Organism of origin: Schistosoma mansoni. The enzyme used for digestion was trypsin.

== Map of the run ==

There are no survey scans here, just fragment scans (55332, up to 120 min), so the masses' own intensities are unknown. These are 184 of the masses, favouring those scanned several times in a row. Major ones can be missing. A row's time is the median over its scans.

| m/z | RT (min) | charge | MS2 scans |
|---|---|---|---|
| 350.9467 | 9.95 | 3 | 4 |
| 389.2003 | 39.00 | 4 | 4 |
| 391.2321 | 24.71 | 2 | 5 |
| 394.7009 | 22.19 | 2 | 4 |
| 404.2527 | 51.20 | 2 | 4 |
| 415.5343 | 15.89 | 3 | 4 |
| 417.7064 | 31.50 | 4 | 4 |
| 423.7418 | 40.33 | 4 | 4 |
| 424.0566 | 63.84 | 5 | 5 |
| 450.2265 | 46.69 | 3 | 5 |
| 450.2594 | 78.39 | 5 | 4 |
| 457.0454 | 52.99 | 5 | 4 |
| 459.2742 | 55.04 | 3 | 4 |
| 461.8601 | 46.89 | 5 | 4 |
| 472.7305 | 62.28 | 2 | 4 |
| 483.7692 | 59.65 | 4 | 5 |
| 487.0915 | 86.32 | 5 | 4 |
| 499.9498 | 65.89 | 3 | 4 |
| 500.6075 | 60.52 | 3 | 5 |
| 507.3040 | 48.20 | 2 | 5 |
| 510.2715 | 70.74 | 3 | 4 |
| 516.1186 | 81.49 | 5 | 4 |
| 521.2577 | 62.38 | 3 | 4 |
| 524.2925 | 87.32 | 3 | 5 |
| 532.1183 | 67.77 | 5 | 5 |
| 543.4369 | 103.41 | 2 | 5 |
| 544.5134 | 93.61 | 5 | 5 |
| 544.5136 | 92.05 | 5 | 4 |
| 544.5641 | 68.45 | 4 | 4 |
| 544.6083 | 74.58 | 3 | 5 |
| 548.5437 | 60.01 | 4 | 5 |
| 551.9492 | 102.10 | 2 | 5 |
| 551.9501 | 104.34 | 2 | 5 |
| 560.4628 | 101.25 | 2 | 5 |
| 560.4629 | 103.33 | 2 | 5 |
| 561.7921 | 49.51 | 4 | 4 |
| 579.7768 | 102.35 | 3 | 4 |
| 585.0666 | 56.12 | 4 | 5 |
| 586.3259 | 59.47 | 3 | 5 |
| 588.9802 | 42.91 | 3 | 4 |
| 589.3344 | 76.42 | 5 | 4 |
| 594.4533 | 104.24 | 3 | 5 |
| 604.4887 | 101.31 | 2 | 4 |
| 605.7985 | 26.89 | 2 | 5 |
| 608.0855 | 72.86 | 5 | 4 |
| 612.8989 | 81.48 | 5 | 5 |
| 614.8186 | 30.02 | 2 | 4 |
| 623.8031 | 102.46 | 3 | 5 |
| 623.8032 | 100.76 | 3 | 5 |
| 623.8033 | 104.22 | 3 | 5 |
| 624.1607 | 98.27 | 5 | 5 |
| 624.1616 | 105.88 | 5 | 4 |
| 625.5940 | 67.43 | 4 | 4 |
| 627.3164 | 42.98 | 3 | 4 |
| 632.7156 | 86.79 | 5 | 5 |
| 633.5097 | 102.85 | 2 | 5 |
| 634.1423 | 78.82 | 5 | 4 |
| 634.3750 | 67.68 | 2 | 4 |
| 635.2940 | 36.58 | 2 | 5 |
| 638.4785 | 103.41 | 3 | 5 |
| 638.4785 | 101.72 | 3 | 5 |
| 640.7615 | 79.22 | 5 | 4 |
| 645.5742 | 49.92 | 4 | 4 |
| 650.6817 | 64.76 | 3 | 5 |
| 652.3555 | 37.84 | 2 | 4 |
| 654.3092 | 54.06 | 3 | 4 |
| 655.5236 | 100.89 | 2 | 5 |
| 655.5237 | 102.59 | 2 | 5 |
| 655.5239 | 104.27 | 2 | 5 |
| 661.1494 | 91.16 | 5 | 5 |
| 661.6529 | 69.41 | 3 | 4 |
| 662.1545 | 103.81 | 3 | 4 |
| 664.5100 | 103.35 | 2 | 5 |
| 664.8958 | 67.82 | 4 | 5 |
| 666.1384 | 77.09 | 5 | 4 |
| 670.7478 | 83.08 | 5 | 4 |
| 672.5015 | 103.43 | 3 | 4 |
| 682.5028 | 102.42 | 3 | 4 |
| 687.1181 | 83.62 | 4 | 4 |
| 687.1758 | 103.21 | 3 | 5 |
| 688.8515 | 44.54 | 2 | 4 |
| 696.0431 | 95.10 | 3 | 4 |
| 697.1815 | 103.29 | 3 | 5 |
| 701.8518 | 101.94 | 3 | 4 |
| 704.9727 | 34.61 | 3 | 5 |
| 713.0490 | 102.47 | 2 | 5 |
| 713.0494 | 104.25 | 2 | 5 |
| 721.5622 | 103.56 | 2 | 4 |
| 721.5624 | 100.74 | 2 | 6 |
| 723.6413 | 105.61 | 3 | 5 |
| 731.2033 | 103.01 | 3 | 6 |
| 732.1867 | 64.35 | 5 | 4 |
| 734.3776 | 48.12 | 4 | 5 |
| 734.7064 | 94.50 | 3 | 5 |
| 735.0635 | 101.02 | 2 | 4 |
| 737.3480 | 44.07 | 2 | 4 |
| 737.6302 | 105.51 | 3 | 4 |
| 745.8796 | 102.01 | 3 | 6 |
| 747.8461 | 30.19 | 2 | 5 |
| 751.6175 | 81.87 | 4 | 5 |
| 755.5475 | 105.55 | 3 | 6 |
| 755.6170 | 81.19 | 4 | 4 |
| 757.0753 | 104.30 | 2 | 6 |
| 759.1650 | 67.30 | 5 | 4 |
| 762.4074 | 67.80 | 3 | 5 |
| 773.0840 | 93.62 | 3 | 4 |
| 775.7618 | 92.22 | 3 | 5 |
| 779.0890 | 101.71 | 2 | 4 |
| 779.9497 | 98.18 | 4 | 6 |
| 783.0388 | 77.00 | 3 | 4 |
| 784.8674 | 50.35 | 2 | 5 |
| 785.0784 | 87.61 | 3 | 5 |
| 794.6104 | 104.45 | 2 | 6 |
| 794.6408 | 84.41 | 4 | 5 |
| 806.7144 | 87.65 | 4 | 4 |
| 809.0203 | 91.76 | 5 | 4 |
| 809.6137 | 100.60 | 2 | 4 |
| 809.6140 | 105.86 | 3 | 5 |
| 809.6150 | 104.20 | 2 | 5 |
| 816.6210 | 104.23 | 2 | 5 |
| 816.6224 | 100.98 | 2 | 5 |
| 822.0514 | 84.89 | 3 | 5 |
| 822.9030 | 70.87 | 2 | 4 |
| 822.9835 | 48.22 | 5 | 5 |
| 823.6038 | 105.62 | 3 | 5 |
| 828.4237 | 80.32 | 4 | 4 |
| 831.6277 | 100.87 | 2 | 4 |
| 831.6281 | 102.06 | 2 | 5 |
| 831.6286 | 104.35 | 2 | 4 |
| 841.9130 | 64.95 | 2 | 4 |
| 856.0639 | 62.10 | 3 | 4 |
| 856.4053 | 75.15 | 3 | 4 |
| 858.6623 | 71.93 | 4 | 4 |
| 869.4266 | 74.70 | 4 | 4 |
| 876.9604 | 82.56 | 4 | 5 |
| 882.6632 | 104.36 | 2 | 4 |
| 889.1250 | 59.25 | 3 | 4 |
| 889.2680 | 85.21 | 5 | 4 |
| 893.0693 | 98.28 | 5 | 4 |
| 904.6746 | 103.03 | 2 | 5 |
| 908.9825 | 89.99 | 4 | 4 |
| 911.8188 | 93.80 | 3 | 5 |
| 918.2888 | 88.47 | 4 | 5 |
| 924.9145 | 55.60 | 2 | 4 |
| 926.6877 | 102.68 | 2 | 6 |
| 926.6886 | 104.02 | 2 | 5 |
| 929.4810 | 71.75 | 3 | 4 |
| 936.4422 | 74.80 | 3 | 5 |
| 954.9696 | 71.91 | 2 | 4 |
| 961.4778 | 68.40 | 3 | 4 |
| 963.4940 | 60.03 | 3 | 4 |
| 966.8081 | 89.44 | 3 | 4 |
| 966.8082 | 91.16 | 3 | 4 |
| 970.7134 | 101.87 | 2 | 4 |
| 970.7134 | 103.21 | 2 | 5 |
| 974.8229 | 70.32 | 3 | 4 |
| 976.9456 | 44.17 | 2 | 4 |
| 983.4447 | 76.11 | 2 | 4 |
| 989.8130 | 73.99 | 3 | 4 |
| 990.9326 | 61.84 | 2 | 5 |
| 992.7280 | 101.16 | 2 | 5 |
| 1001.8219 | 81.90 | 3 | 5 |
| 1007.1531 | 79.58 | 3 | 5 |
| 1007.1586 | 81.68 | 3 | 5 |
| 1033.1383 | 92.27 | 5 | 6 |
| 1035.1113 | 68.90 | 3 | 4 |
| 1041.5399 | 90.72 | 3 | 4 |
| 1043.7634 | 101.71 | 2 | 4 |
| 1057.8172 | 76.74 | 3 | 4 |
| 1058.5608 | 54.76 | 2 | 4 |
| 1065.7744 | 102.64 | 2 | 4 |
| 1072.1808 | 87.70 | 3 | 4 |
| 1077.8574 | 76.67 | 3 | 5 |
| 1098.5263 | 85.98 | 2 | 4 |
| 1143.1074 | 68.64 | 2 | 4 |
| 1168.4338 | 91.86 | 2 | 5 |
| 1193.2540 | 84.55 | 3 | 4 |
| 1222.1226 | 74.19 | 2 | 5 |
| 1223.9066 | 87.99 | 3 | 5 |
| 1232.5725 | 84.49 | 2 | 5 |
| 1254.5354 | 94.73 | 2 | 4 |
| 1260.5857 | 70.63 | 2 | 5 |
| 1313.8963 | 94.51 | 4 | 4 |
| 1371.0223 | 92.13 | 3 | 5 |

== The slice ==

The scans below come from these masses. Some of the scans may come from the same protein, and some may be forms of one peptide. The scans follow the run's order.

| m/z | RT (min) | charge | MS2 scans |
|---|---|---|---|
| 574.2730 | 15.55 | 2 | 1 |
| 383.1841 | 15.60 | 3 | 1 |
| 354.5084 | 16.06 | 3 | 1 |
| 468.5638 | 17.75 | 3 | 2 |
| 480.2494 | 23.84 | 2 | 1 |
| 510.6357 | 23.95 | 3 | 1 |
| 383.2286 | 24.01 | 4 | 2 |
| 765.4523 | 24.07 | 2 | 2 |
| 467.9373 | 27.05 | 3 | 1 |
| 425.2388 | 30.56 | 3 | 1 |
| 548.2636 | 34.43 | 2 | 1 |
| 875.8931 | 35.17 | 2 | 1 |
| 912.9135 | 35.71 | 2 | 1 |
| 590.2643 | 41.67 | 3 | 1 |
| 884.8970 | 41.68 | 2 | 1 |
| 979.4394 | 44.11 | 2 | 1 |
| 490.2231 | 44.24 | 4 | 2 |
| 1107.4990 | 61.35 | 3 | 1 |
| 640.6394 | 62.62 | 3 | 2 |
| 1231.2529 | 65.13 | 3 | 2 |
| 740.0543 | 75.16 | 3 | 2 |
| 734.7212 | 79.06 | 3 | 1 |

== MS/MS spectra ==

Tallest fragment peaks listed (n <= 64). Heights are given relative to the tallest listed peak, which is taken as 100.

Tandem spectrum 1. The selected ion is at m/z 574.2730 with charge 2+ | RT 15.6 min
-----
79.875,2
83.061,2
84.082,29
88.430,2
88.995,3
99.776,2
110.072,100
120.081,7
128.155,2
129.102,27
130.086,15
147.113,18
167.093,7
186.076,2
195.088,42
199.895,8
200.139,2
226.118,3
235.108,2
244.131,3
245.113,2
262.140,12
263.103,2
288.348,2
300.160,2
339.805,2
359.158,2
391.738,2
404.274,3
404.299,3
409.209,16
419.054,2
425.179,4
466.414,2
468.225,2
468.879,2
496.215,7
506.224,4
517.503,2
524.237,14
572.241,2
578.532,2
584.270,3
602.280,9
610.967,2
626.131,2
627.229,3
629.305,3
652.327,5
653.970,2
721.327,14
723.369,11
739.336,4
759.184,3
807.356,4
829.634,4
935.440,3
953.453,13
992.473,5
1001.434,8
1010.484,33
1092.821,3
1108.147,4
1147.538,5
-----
Candidates, best first:
  HGTEAKDFDK	99%
Protein: Transmembrane protein tmp21-related (A0A3Q0KI75)
Assignments:
  84.08 imm(K-NH3)
  110.07 imm(H)
  120.08 imm(F)
  129.10 y1-H2O
  130.09 y1-NH3
  147.11 y1
  167.09 a2
  195.09 b2
  200.14 int(AK)
  235.11 int(DF-CO)
  244.13 y2-H2O
  245.11 y2-NH3
  262.14 y2
  263.10 int(DF)
  359.16 int(GTEA)
  409.21 y3
  425.18 b4
  468.23 y8-H2O++
  496.22 b5
  506.22 y4-H2O
  524.24 y4
  652.33 y5
  721.33 b7-H2O
  723.37 y6
  739.34 b7
  935.44 y8-H2O
  953.45 y8
  992.47 y9-H2O
  1001.43 b9
  1010.48 y9
  1147.54 precursor

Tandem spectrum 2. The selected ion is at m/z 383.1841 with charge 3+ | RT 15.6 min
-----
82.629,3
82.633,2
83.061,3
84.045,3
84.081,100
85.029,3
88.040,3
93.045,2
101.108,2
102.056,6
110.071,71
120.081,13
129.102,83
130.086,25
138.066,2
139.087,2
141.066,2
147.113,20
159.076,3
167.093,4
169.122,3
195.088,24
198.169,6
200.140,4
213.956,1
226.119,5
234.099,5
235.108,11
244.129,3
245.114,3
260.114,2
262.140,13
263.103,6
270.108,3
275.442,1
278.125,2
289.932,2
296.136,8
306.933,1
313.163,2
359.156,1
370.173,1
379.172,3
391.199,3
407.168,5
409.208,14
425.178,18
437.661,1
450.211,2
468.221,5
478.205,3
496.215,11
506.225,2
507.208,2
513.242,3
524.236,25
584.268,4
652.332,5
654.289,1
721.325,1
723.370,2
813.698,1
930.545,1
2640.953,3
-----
The same neutral mass as scan 1, at another charge and at about the same time. The peaks in common include that scan's b4, b5, y1, y2, y3, y4, y5 and y6.
Candidates, best first:
  HGTEAKDFDK	99%
Protein: Transmembrane protein tmp21-related (A0A3Q0KI75)
Assignments:
  84.05 imm(E-H2O)
  84.08 imm(K-NH3)
  88.04 imm(D)
  101.11 imm(K)
  102.06 imm(E)
  110.07 imm(H)
  120.08 imm(F)
  129.10 y1-H2O
  130.09 y1-NH3
  141.07 int(GT-H2O)
  147.11 y1
  159.08 int(GT)
  167.09 a2
  195.09 b2
  200.14 int(AK)
  235.11 int(DF-CO)
  244.13 y2-H2O
  245.11 y2-NH3
  262.14 y2
  263.10 int(DF)
  278.13 b3-H2O
  296.14 b3
  359.16 int(GTEA)
  370.17 b7++
  391.20 y3-H2O
  407.17 b4-H2O
  409.21 y3
  425.18 b4
  468.22 a5
  478.21 b5-H2O
  496.22 b5
  506.23 y4-H2O
  507.21 y4-NH3
  524.24 y4
  652.33 y5
  721.33 b7-H2O
  723.37 y6

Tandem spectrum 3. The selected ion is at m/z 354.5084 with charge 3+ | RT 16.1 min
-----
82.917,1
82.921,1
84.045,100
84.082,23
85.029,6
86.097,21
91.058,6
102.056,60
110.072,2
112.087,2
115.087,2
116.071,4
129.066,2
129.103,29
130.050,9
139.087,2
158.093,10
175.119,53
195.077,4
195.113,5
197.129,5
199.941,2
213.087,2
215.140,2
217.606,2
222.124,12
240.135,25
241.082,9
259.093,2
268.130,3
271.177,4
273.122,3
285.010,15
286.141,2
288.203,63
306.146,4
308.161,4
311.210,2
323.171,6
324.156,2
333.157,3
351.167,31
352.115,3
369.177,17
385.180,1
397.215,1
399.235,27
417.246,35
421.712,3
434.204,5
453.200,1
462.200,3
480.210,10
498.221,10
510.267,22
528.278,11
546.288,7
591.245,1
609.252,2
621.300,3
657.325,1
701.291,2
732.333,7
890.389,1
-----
Candidates, best first:
  EKEEEEIR	99%
Protein: Troponin t, invertebrate, putative (A0A5K4EZE2)
Assignments:
  84.05 imm(E-H2O)
  84.08 imm(K-NH3)
  86.10 imm(L/I)
  102.06 a1
  112.09 imm(R-NH3)
  158.09 y1-NH3
  175.12 y1
  240.14 b2-H2O
  241.08 int(EE-H2O)
  259.09 int(EE)
  271.18 y2-NH3
  288.20 y2
  369.18 b3-H2O
  399.24 y3-H2O
  417.25 y3
  498.22 b4-H2O
  528.28 y4-H2O
  546.29 y4
  657.33 y5-H2O

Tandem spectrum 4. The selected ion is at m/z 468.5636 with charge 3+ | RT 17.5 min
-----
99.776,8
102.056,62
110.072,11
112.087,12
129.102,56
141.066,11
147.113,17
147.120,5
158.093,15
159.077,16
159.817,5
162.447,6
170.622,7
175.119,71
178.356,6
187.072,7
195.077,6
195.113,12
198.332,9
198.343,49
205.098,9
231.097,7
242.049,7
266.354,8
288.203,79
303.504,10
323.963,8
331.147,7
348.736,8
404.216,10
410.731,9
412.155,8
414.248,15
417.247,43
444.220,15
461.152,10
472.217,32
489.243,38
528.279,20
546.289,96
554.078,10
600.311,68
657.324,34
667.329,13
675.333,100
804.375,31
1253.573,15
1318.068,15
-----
Compared with scan 3, this peptide measures about 342.17 Da heavier. The peaks in common include scan 3's y1, y2, y3 and y4.
Candidates, best first:
  GEREKEEEEIR	99%
Protein: Troponin t, invertebrate, putative (A0A5K4EZE2)
Assignments:
  102.06 imm(E)
  112.09 imm(R-NH3)
  158.09 y1-NH3
  159.08 a2
  175.12 y1
  187.07 b2
  288.20 y2
  414.25 int(REK)
  417.25 y3
  444.22 a4
  472.22 b4
  528.28 y4-H2O
  546.29 y4
  600.31 b5
  657.32 y5-H2O
  675.33 y5
  804.38 y6

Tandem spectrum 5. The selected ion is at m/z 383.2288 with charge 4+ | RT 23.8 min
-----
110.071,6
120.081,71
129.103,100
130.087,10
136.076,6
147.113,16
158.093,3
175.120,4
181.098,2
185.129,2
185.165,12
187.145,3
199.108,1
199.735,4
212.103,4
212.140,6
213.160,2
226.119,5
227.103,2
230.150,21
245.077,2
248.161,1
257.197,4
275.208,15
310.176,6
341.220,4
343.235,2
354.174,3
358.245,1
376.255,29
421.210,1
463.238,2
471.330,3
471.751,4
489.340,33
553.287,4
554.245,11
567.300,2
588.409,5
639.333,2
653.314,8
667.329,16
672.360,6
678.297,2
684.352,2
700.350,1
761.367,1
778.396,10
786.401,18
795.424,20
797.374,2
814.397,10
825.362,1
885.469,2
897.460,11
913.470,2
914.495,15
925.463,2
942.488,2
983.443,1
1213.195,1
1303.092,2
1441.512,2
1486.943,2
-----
Candidates, best first:
  KNANRPNFVITKK	99%
Protein: Troponin t, invertebrate, putative (A0A5K4EZE2)
Assignments:
  120.08 imm(F)
  129.10 y1-H2O
  130.09 y1-NH3
  147.11 y1
  185.17 int(VI-CO)
  212.10 int(PN)
  212.14 int(TK-H2O)
  213.16 int(VI)
  226.12 b2-NH3
  230.15 int(TK)
  257.20 y2-H2O
  275.21 y2
  343.24 int(ITK)
  358.25 y3-H2O
  376.26 y3
  463.24 b8-NH3++
  471.33 y4-H2O
  471.75 b8++
  489.34 y4
  567.30 b5-NH3
  588.41 y5
  778.40 b7-NH3
  795.42 b7
  914.50 a8
  925.46 b8-NH3
  942.49 b8

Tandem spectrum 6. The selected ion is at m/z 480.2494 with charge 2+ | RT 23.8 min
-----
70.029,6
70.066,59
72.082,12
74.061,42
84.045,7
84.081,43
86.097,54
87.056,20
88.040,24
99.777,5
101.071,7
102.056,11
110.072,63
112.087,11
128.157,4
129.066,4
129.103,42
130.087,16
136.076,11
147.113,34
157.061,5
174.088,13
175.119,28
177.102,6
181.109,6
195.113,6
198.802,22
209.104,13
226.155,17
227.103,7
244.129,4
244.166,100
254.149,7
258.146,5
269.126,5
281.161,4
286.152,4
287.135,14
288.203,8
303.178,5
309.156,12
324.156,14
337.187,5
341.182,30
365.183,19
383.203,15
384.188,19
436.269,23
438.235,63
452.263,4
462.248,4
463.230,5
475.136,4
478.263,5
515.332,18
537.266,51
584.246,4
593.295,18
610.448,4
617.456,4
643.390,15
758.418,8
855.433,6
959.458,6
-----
Candidates, best first:
  NSDQNIIR	80%
  none of these	20%
Protein: Transmembrane protein (G4M062), if the peptide is right
Assignments:
  84.05 imm(Q-NH3)
  86.10 imm(L/I)
  87.06 a1
  88.04 imm(D)
  101.07 imm(Q)
  112.09 imm(R-NH3)
  174.09 a2
  175.12 y1
  288.20 y2
  515.33 y4
  643.39 y5
  758.42 y6

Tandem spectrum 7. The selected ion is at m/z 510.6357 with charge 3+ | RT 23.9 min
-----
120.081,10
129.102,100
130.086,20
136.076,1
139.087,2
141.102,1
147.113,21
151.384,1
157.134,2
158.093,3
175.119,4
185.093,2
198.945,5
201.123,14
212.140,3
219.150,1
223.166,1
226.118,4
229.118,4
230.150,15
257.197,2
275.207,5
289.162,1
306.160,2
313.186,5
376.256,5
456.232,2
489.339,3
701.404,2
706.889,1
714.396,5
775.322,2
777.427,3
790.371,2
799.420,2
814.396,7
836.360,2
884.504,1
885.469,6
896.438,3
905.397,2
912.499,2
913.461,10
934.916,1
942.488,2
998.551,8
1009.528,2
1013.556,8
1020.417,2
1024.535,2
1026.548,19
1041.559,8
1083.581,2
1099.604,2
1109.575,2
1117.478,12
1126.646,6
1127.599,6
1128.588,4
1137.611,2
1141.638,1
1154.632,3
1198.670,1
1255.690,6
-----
The same neutral mass and time as scan 5, whose b8, y2, y3 and y4 are here too. So it is probably the same peptide, although on its own this scan gives no match.
Candidates, best first: unidentified

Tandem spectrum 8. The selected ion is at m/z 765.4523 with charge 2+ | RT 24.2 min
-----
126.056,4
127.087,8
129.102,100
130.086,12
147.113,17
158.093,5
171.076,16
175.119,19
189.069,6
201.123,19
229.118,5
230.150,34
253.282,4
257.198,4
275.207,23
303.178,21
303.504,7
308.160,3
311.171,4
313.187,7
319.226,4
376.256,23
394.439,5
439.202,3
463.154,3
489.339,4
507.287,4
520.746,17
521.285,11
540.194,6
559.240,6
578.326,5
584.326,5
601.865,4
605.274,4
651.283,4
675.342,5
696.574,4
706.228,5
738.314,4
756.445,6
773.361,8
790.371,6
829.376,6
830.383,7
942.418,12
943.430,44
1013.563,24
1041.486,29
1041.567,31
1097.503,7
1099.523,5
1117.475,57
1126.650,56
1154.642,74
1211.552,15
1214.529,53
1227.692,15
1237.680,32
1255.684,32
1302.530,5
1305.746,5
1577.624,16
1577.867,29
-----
Same neutral mass as scan 5, at another charge and at about the same time. The peaks in common include scan 5's y1, y2, y3 and y4.
Candidates, best first:
  KNANRPNFVITKK	90%
Protein: Troponin t, invertebrate, putative (A0A5K4EZE2)
Assignments:
  129.10 y1-H2O
  130.09 y1-NH3
  147.11 y1
  257.20 y2-H2O
  275.21 y2
  376.26 y3
  489.34 y4
  521.29 b9++
  584.33 b5
  756.45 precursor-H2O++
  1013.56 a9
  1041.57 b9
  1126.65 a10
  1154.64 b10
  1227.69 a11
  1237.68 b11-H2O
  1255.68 b11

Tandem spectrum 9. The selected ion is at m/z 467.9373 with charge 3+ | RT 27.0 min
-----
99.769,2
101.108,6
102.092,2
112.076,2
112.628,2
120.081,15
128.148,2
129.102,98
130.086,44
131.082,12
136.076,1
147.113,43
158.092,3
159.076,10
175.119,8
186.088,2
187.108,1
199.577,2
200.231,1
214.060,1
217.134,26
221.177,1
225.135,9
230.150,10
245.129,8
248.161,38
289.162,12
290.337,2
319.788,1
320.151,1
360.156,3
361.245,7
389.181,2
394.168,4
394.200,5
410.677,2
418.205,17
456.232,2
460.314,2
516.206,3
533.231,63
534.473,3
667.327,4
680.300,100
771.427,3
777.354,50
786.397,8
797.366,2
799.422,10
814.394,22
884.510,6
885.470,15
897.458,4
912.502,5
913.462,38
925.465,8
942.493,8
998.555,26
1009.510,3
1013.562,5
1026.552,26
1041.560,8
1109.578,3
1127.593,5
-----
Against scan 5, the neutral mass is about 128.10 Da lighter. Shared peaks include that scan's b8 and y1. Shifted by that mass: that scan's y3 to 248.16 (y2 here), y4 to 361.25 (y3 here), y5 to 460.31 (y4 here).
Candidates, best first:
  KNANRPNFVITK	80%
  none of these	20%
Protein: Troponin t, invertebrate, putative (A0A5K4EZE2), if the peptide is right
Assignments:
  101.11 a1
  120.08 imm(F)
  129.10 y1-H2O
  130.09 y1-NH3
  147.11 y1
  225.14 b2-H2O
  230.15 y2-H2O
  248.16 y2
  361.25 y3
  456.23 int(NANR)
  460.31 y4
  925.47 b8-NH3
  942.49 b8
  1013.56 a9
  1041.56 b9
Another precursor seems to contribute: GTPFDENR [z=2] - b2 159.08, y1 175.12, y2 289.16, y3 418.21, y4 533.23, y5 680.30, y6 777.35

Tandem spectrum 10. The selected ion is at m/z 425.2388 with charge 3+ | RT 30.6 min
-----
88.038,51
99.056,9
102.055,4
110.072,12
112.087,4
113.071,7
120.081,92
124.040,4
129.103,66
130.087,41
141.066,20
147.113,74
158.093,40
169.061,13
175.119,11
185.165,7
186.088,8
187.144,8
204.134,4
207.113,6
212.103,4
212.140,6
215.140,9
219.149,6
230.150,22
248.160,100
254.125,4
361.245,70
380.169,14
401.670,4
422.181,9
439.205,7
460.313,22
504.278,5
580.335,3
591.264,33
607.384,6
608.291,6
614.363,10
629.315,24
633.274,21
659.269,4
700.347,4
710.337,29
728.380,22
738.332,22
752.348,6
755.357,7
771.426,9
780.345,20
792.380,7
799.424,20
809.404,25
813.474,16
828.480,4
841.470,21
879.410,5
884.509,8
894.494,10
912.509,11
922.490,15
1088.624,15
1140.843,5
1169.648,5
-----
Candidates, best first:
  NANRPNFVITK	99%
Protein: Troponin t, invertebrate, putative (A0A5K4EZE2)
Assignments:
  112.09 imm(R-NH3)
  120.08 imm(F)
  129.10 y1-H2O
  130.09 y1-NH3
  147.11 y1
  158.09 a2
  169.06 b2-NH3
  186.09 b2
  187.14 int(IT-CO)
  212.10 int(PN)
  215.14 int(IT)
  230.15 y2-H2O
  248.16 y2
  361.25 y3
  439.21 b4-NH3
  460.31 y4
  580.34 y10++
  607.38 y5
  1088.62 y9

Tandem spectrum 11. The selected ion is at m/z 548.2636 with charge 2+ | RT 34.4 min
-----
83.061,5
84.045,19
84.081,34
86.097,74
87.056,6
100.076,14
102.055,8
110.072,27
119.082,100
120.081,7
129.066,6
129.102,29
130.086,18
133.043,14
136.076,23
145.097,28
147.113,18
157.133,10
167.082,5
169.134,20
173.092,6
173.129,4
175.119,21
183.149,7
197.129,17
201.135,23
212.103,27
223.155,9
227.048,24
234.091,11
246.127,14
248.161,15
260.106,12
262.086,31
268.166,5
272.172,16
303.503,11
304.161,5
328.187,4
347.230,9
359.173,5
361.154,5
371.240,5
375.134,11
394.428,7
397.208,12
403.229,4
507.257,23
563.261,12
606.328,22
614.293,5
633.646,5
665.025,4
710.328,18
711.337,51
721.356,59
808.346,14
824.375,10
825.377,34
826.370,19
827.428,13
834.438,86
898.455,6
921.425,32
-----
Candidates, best first:
  TC[+57.0215]LDVC[+57.0215]VTK	99%
Protein: Transmembrane protein (G4M062)
Assignments:
  84.08 imm(K-NH3)
  86.10 imm(L/I)
  129.10 y1-H2O
  130.09 y1-NH3
  133.04 imm(C(cam))
  147.11 y1
  234.09 a2
  248.16 y2
  262.09 b2
  328.19 int(LDV)
  347.23 y3
  359.17 int(VC[+57.0215]V)
  361.15 int(C[+57.0215]VT)
  375.13 int(DVC[+57.0215])
  507.26 y4
  606.33 y5
  721.36 y6
  834.44 y7

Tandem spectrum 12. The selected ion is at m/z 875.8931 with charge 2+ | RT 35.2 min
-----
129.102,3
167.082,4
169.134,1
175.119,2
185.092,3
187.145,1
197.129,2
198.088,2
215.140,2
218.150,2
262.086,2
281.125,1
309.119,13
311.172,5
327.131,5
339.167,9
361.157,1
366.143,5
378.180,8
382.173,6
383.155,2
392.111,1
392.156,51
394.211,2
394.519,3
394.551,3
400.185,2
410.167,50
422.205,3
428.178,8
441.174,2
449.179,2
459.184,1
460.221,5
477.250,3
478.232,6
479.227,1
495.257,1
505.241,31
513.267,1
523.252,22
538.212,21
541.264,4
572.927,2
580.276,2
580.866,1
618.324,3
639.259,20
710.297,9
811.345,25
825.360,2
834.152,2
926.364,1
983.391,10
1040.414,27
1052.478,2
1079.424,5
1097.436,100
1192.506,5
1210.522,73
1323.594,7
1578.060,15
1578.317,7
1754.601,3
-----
Candidates, best first:
  N[-17.0265]GATTIIGGGDTATC[+57.0215]C[+57.0215]AK	70%
  none of these	30%
Protein: Phosphoglycerate kinase (PGK, P41759), if the peptide is right
Assignments:
  129.10 y1-H2O
  187.15 int(TI-CO)
  197.13 int(TI-H2O)
  198.09 a3
  215.14 int(TI)
  218.15 y2
  262.09 int(TC[+57.0215])
  309.12 b4-H2O
  327.13 b4
  361.16 y3-NH3
  378.18 y3
  400.19 a5
  410.17 b5-H2O
  428.18 b5
  513.27 a6
  523.25 b6-H2O
  538.21 y4
  541.26 b6
  639.26 y5
  710.30 y6
  811.35 y7
  926.36 y8
  983.39 y9
  1040.41 y10
  1079.42 y11-H2O
  1097.44 y11
  1192.51 y12-H2O
  1210.52 y12
  1323.59 y13

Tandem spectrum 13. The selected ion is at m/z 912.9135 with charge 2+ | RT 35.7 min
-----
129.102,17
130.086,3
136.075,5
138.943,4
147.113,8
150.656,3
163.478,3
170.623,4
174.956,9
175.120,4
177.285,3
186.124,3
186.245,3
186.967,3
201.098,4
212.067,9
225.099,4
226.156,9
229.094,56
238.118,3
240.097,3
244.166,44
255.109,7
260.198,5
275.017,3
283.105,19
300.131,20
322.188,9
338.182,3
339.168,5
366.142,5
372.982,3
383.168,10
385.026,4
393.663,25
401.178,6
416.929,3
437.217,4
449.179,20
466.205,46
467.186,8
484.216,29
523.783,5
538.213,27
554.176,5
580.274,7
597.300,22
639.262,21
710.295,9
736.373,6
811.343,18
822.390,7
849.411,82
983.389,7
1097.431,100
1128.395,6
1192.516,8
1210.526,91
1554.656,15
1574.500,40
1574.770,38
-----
Candidates, best first:
  [+57.0215]-NGATTIIGGGDTATC[+57.0215]C[+57.0215]AK	65%
  none of these	35%
Protein: Phosphoglycerate kinase (PGK, P41759), if the peptide is right
Assignments:
  129.10 y1-H2O
  130.09 y1-NH3
  147.11 y1
  201.10 a2
  212.07 b2-NH3
  229.09 b2
  283.11 b3-NH3
  300.13 b3
  383.17 b4-H2O
  401.18 b4
  484.22 b5-H2O
  538.21 y4
  597.30 b6-H2O
  639.26 y5
  710.30 y6
  811.34 y7
  983.39 y9
  1097.43 y11
  1192.52 y12-H2O
  1210.53 y12

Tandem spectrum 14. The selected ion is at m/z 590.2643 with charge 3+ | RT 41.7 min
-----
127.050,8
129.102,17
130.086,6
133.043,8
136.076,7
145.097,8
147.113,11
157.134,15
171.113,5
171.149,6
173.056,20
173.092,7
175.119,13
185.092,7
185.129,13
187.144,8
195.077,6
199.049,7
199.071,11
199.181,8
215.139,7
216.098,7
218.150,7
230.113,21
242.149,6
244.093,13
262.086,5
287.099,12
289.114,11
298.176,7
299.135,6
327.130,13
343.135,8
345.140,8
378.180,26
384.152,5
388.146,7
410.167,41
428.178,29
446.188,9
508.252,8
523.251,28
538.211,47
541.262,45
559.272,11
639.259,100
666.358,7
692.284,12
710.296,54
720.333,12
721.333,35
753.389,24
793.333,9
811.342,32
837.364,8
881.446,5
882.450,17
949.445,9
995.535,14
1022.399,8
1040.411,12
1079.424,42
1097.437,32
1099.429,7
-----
Candidates, best first:
  N[+0.9840]GATTIIGGGDTATC[+57.0215]C[+57.0215]AK	98%
Protein: Phosphoglycerate kinase (PGK, P41759)
Assignments:
  129.10 y1-H2O
  130.09 y1-NH3
  133.04 imm(C(cam))
  145.10 int(AT-CO)
  147.11 y1
  171.11 int(IG)
  173.06 b2
  173.09 int(AT)
  187.14 int(TI-CO)
  215.14 int(TI)
  216.10 a3
  218.15 y2
  230.11 int(GAT)
  244.09 b3
  262.09 int(TC[+57.0215])
  287.10 int(GGGD)
  327.13 b4-H2O
  345.14 b4
  378.18 y3
  428.18 b5-H2O
  446.19 b5
  538.21 y4
  541.26 b6-H2O
  559.27 b6
  639.26 y5
  692.28 y6-H2O
  710.30 y6
  793.33 y7-H2O
  811.34 y7
  1022.40 y10-H2O
  1040.41 y10
  1079.42 y11-H2O
  1097.44 y11

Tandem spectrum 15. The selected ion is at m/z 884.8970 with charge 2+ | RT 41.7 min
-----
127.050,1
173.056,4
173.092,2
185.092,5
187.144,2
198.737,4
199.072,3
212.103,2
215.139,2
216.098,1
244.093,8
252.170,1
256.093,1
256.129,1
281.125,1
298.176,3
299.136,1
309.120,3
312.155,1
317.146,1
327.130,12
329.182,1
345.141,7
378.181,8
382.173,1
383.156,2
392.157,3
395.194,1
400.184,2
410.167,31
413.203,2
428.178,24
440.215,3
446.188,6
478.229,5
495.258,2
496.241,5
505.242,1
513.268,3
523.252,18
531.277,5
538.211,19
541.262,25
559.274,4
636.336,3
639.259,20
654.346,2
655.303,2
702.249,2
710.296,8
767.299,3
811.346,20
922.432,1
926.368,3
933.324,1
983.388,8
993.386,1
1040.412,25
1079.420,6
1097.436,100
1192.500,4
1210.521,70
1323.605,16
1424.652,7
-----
Same neutral mass as scan 14, at another charge and at about the same time. Shared peaks include scan 14's b6, y3, y4, y5, y6, y7, y10 and y11.
Candidates, best first:
  N[+0.9840]GATTIIGGGDTATC[+57.0215]C[+57.0215]AK	99%
Protein: Phosphoglycerate kinase (PGK, P41759)
Assignments:
  173.06 b2
  173.09 int(AT)
  187.14 int(TI-CO)
  215.14 int(TI)
  216.10 a3
  244.09 b3
  317.15 a4
  327.13 b4-H2O
  345.14 b4
  378.18 y3
  428.18 b5-H2O
  446.19 b5
  531.28 a6
  538.21 y4
  541.26 b6-H2O
  559.27 b6
  639.26 y5
  654.35 b7-H2O
  710.30 y6
  811.35 y7
  926.37 y8
  983.39 y9
  1040.41 y10
  1079.42 y11-H2O
  1097.44 y11
  1192.50 y12-H2O
  1210.52 y12
  1323.61 y13
  1424.65 y14

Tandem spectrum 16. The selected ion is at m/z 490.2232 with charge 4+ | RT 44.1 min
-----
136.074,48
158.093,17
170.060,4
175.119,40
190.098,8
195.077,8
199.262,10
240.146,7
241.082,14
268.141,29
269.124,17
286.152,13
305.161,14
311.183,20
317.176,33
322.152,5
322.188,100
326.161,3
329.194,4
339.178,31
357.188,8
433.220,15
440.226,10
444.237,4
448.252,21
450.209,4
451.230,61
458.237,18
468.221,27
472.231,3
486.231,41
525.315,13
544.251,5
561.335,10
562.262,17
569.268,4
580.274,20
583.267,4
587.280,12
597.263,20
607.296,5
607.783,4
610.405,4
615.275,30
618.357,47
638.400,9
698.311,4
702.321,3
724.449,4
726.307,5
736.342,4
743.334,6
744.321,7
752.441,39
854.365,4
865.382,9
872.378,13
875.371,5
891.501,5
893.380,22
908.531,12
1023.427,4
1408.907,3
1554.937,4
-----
Candidates, best first:
  ERAEEEWREYEEFR	99%
Protein: Troponin t, invertebrate, putative (A0A5K4EZE2)
Assignments:
  136.07 imm(Y)
  158.09 y1-NH3
  175.12 y1
  268.14 b2-H2O
  269.12 b2-NH3
  286.15 b2
  305.16 y2-NH3
  322.19 y2
  329.19 a3
  339.18 b3-H2O
  357.19 b3
  433.22 y3-H2O
  451.23 y3
  458.24 a4
  468.22 b4-H2O
  472.23 int(EWR)
  486.23 b4
  562.26 y4-H2O
  580.27 y4
  587.28 a5
  597.26 b5-H2O
  607.78 y8++
  615.28 b5
  726.31 b6-H2O
  743.33 y5
  744.32 b6
  854.37 y6-H2O
  872.38 y6
Another precursor seems to contribute: SIRPAINVGLSVSR [z=3] - y4 448.25, b5 525.32, y5 561.34, y6 618.36, b6 638.40, b7 752.44, b9 908.53

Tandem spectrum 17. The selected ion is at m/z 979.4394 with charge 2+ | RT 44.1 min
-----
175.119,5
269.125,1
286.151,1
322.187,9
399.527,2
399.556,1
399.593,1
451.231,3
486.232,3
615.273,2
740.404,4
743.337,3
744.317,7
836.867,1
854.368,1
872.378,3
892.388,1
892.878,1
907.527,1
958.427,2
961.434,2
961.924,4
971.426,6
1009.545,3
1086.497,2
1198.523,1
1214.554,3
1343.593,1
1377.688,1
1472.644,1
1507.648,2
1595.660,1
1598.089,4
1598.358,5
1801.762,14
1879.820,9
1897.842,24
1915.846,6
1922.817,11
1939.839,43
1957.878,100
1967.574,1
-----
The same neutral mass as scan 16, in a different charge state and at about the same time. Shared peaks include scan 16's b4, b5, b6, y1, y2, y3, y5 and y6.
Candidates, best first:
  ERAEEEWREYEEFR	99%
Protein: Troponin t, invertebrate, putative (A0A5K4EZE2)
Assignments:
  175.12 y1
  269.13 b2-NH3
  286.15 b2
  322.19 y2
  451.23 y3
  486.23 b4
  615.27 b5
  743.34 y5
  744.32 b6
  836.87 y12++
  854.37 y6-H2O
  872.38 y6
  892.39 b13++
  1086.50 b8
  1198.52 b9-NH3
  1214.55 y8
  1343.59 y9
  1472.64 y10
  1507.65 b11
  1957.88 precursor

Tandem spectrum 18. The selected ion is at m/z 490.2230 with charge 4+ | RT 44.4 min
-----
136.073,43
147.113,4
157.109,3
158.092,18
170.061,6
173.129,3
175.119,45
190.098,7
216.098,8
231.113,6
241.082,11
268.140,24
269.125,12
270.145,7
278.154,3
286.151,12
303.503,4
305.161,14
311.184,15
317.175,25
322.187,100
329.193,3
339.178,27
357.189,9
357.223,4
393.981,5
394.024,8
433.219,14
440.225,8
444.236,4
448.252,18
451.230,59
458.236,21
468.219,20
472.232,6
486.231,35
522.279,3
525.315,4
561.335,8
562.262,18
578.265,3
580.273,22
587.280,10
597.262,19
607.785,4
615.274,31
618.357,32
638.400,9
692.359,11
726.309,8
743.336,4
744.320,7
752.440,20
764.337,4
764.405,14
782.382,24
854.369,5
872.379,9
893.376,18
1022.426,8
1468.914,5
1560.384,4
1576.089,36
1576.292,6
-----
Same precursor as scan 16 and at about the same time. The peaks in common include that scan's b6, y1, y2, y3, y4, y5, y6 and y8++.
Candidates, best first:
  ERAEEEWREYEEFR	99%
Protein: Troponin t, invertebrate, putative (A0A5K4EZE2)
Assignments:
  136.07 imm(Y)
  157.11 y1-H2O
  158.09 y1-NH3
  175.12 y1
  268.14 b2-H2O
  269.13 b2-NH3
  286.15 b2
  305.16 y2-NH3
  322.19 y2
  329.19 a3
  339.18 b3-H2O
  357.19 b3
  433.22 y3-H2O
  451.23 y3
  458.24 a4
  468.22 b4-H2O
  472.23 int(EWR)
  486.23 b4
  562.26 y4-H2O
  580.27 y4
  587.28 a5
  597.26 b5-H2O
  607.79 y8++
  615.27 b5
  726.31 b6-H2O
  743.34 y5
  744.32 b6
  854.37 y6-H2O
  872.38 y6
Another precursor seems to contribute: SIRPAINVGLSVSR [z=3] - b3 357.22, y4 448.25, b5 525.32, y5 561.34, y6 618.36, b6 638.40, b7 752.44

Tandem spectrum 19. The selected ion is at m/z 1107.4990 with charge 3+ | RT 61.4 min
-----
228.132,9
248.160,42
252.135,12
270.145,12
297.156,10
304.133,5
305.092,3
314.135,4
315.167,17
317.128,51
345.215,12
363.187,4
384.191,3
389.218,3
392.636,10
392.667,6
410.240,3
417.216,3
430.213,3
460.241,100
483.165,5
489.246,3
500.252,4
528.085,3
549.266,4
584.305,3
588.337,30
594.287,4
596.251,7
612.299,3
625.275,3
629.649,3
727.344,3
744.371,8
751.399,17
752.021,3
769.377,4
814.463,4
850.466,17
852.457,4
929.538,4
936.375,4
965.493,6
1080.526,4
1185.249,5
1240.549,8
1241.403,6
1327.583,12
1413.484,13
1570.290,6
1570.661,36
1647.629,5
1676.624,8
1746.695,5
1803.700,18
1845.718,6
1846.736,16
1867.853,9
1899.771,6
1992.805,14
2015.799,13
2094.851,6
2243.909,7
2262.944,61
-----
Candidates, best first:
  GC[+57.0215]VLSNLNSLPATFTC[+57.0215]EESC[+57.0215]DDVYKPDTK	99%
Protein: Transmembrane protein (G4M062)
Assignments:
  228.13 int(NL)
  248.16 y2
  252.14 int(PAT-H2O)
  270.15 int(PAT)
  297.16 int(LSN-H2O)
  314.14 int(PDT)
  315.17 int(LSN)
  317.13 b3
  363.19 y3
  389.22 int(YKP)
  417.22 int(PATF)
  430.21 b4
  460.24 y4
  588.34 y5
  727.34 b7-NH3
  744.37 b7
  751.40 y6
  850.47 y7
  965.49 y8
  1080.53 y9
  1240.55 y10
  1327.58 y11
  1846.74 y15
  2094.85 y17
  2262.94 y19

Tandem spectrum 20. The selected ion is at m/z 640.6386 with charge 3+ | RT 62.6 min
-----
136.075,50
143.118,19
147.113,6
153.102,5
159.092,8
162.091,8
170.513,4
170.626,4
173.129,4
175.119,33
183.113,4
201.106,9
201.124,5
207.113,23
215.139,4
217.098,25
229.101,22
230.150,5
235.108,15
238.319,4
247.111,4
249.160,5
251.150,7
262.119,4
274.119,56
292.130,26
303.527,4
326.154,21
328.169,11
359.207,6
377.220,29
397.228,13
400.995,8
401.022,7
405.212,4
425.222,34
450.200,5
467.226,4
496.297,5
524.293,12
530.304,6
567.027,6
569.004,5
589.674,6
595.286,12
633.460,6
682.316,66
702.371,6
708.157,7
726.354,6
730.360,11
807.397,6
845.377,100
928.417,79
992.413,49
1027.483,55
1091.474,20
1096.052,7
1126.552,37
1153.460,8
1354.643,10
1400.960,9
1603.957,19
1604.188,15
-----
Candidates, best first:
  FSGIPPMVVM[+15.9949]YSQYER	99%
Protein: Troponin t, invertebrate, putative (A0A5K4EZE2)
Assignments:
  136.08 imm(Y)
  175.12 y1
  201.11 int(PM-CO)
  207.11 a2
  217.10 b2-H2O
  229.10 int(PM)
  235.11 b2
  247.11 int(VM[+15.9949])
  274.12 b3-H2O
  292.13 b3
  326.15 int(PPM)
  328.17 int(PMV)
  377.22 a4
  405.21 b4
  425.22 int(PPMV)
  450.20 y3-NH3
  467.23 y3
  524.29 int(PPMVV)
  595.29 y4
  682.32 y5
  730.36 b7
  845.38 y6
  928.42 y7-CH4SO
  992.41 y7
  1027.48 y8-CH4SO
  1091.47 y8
  1126.55 y9-CH4SO
  1354.64 y11-CH4SO

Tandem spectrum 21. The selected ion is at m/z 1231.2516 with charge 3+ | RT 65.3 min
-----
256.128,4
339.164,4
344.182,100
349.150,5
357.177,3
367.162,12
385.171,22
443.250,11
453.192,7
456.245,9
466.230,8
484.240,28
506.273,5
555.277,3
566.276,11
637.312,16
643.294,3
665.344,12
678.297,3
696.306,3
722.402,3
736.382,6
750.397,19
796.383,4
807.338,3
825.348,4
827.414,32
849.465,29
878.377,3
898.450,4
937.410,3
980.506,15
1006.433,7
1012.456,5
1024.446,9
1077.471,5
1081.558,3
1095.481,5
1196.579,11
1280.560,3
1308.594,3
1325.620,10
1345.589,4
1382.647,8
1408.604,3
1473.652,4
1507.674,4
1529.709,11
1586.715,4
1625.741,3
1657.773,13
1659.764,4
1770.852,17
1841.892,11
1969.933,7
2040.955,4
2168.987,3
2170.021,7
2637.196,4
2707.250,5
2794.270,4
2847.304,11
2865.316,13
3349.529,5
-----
Candidates, best first:
  IAPSHMLVMTDEGFQIAGAAEGGGHSAASAPGTEVPVE	99%
Protein: Troponin t, invertebrate, putative (A0A5K4EZE2)
Assignments:
  256.13 int(APS)
  344.18 y3
  385.17 int(PGTE)
  443.25 y4
  453.19 int(PSHM)
  484.24 int(PGTEV)
  506.27 b5
  566.28 int(PSHML)
  637.31 b6
  665.34 int(PSHMLV)
  722.40 a7
  750.40 b7
  827.41 y8
  849.47 b8
  898.45 y9
  980.51 b9
  1081.56 b10
  1196.58 b11
  1325.62 b12
  1382.65 b13
  1529.71 b14
  1657.77 b15
  1770.85 b16
  1841.89 b17
  1969.93 b19
  2170.02 b21
  2707.25 b28
  2794.27 b29
  2847.30 b30-H2O
  2865.32 b30

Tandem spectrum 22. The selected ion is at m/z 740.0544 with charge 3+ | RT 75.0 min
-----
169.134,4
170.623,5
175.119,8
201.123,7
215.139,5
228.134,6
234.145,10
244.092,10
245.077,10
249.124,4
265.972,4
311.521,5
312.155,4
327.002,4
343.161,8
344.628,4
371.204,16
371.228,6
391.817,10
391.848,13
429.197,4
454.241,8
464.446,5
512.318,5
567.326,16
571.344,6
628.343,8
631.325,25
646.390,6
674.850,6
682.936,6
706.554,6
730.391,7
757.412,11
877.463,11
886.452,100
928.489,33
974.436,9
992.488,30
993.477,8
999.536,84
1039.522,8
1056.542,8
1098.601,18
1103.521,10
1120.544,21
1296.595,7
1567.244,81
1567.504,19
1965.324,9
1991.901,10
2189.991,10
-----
Candidates, best first:
  KLESLADEIVQDFVLM[+15.9949]HSK	99%
Protein: Transmembrane protein tmp21-related (A0A3Q0KI75)
Assignments:
  201.12 int(SL)
  228.13 int(VQ)
  234.15 y2
  244.09 int(QD)
  245.08 int(DE)
  343.16 int(VQD)
  371.20 y3
  371.23 b3
  429.20 int(LADE)
  454.24 y4-CH4SO
  567.33 y5-CH4SO
  571.34 b5
  631.33 y5
  730.39 y6
  757.41 b7
  877.46 y7
  886.45 b8
  928.49 y8-CH4SO
  992.49 y8
  999.54 b9
  1056.54 y9-CH4SO
  1098.60 b10
  1103.52 y9-NH3
  1120.54 y9

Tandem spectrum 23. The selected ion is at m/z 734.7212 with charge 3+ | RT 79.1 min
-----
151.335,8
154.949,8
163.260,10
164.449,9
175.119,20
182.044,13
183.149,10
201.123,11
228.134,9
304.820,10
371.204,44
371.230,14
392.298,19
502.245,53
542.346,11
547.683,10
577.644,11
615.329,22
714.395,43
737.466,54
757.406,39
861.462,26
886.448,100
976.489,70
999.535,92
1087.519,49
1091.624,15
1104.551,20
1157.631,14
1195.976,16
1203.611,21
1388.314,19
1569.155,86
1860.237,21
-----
Compared with scan 22, the neutral mass is about 16.00 Da lighter. The peaks in common include that scan's b3, b7, b8, b9 and y3. Shifted by that mass: scan 22's y5 to 615.33, y6 to 714.40, y7 to 861.46, y8 to 976.49, y9 to 1104.55.
Candidates, best first:
  KLESLADEIVQDFVLMHSK	99%
Protein: Transmembrane protein tmp21-related (A0A3Q0KI75)
Assignments:
  201.12 int(SL)
  228.13 int(VQ)
  371.20 y3
  371.23 b3
  502.25 y4
  615.33 y5
  714.40 y6
  757.41 b7
  861.46 y7
  886.45 b8
  976.49 y8
  999.54 b9
  1087.52 y9-NH3
  1104.55 y9
  1203.61 y10

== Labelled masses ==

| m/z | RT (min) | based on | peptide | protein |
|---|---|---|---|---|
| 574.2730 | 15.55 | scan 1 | HGTEAKDFDK | Transmembrane protein tmp21-related (A0A3Q0KI75) |
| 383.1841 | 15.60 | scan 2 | HGTEAKDFDK | Transmembrane protein tmp21-related (A0A3Q0KI75) |
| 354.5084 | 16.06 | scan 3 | EKEEEEIR | Troponin t, invertebrate, putative (A0A5K4EZE2) |
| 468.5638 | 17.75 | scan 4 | GEREKEEEEIR | Troponin t, invertebrate, putative (A0A5K4EZE2) |
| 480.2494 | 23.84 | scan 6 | NSDQNIIR (uncertain) | Transmembrane protein (G4M062), if the peptide is right |
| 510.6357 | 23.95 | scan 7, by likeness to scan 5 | KNANRPNFVITKK | Troponin t, invertebrate, putative (A0A5K4EZE2) |
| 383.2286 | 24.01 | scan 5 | KNANRPNFVITKK | Troponin t, invertebrate, putative (A0A5K4EZE2) |
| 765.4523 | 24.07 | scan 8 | KNANRPNFVITKK | Troponin t, invertebrate, putative (A0A5K4EZE2) |
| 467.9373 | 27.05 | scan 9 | KNANRPNFVITK (uncertain) | Troponin t, invertebrate, putative (A0A5K4EZE2), if the peptide is right |
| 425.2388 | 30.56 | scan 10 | NANRPNFVITK | Troponin t, invertebrate, putative (A0A5K4EZE2) |
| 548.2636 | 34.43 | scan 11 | TC[+57.0215]LDVC[+57.0215]VTK | Transmembrane protein (G4M062) |
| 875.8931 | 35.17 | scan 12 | N[-17.0265]GATTIIGGGDTATC[+57.0215]C[+57.0215]AK (uncertain) | PGK, if the peptide is right |
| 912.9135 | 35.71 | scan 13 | [+57.0215]-NGATTIIGGGDTATC[+57.0215]C[+57.0215]AK (uncertain) | PGK, if the peptide is right |
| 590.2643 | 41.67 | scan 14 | N[+0.9840]GATTIIGGGDTATC[+57.0215]C[+57.0215]AK | PGK |
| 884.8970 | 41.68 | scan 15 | N[+0.9840]GATTIIGGGDTATC[+57.0215]C[+57.0215]AK | PGK |
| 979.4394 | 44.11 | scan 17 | ERAEEEWREYEEFR | Troponin t, invertebrate, putative (A0A5K4EZE2) |
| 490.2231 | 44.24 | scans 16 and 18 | ERAEEEWREYEEFR | Troponin t, invertebrate, putative (A0A5K4EZE2) |
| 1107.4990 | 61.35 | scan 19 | GC[+57.0215]VLSNLNSLPATFTC[+57.0215]EESC[+57.0215]DDVYKPDTK | Transmembrane protein (G4M062) |
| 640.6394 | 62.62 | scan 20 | FSGIPPMVVM[+15.9949]YSQYER | Troponin t, invertebrate, putative (A0A5K4EZE2) |
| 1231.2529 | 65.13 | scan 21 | IAPSHMLVMTDEGFQIAGAAEGGGHSAASAPGTEVPVE | Troponin t, invertebrate, putative (A0A5K4EZE2) |
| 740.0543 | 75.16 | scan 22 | KLESLADEIVQDFVLM[+15.9949]HSK | Transmembrane protein tmp21-related (A0A3Q0KI75) |
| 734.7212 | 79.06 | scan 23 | KLESLADEIVQDFVLMHSK | Transmembrane protein tmp21-related (A0A3Q0KI75) |

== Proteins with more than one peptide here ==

- Scans 1, 2, 22 and 23: 2 peptides of Transmembrane protein tmp21-related (A0A3Q0KI75). These scans cover residues 115-124 and 140-158 of its 206 residues.
- Scans 3, 4, 5, 8, 10, 16, 17, 18, 20 and 21: 7 peptides of Troponin t, invertebrate, putative (A0A5K4EZE2). These scans cover residues 41-54, 56-66, 130-142, 251-266 and 292-329 of its 329 residues. Scan 9 may belong here too.
- Scans 11 and 19: 2 peptides of Transmembrane protein (G4M062). These scans cover residues 27-35 and 47-75 of its 305 residues. Scan 6 may belong here too.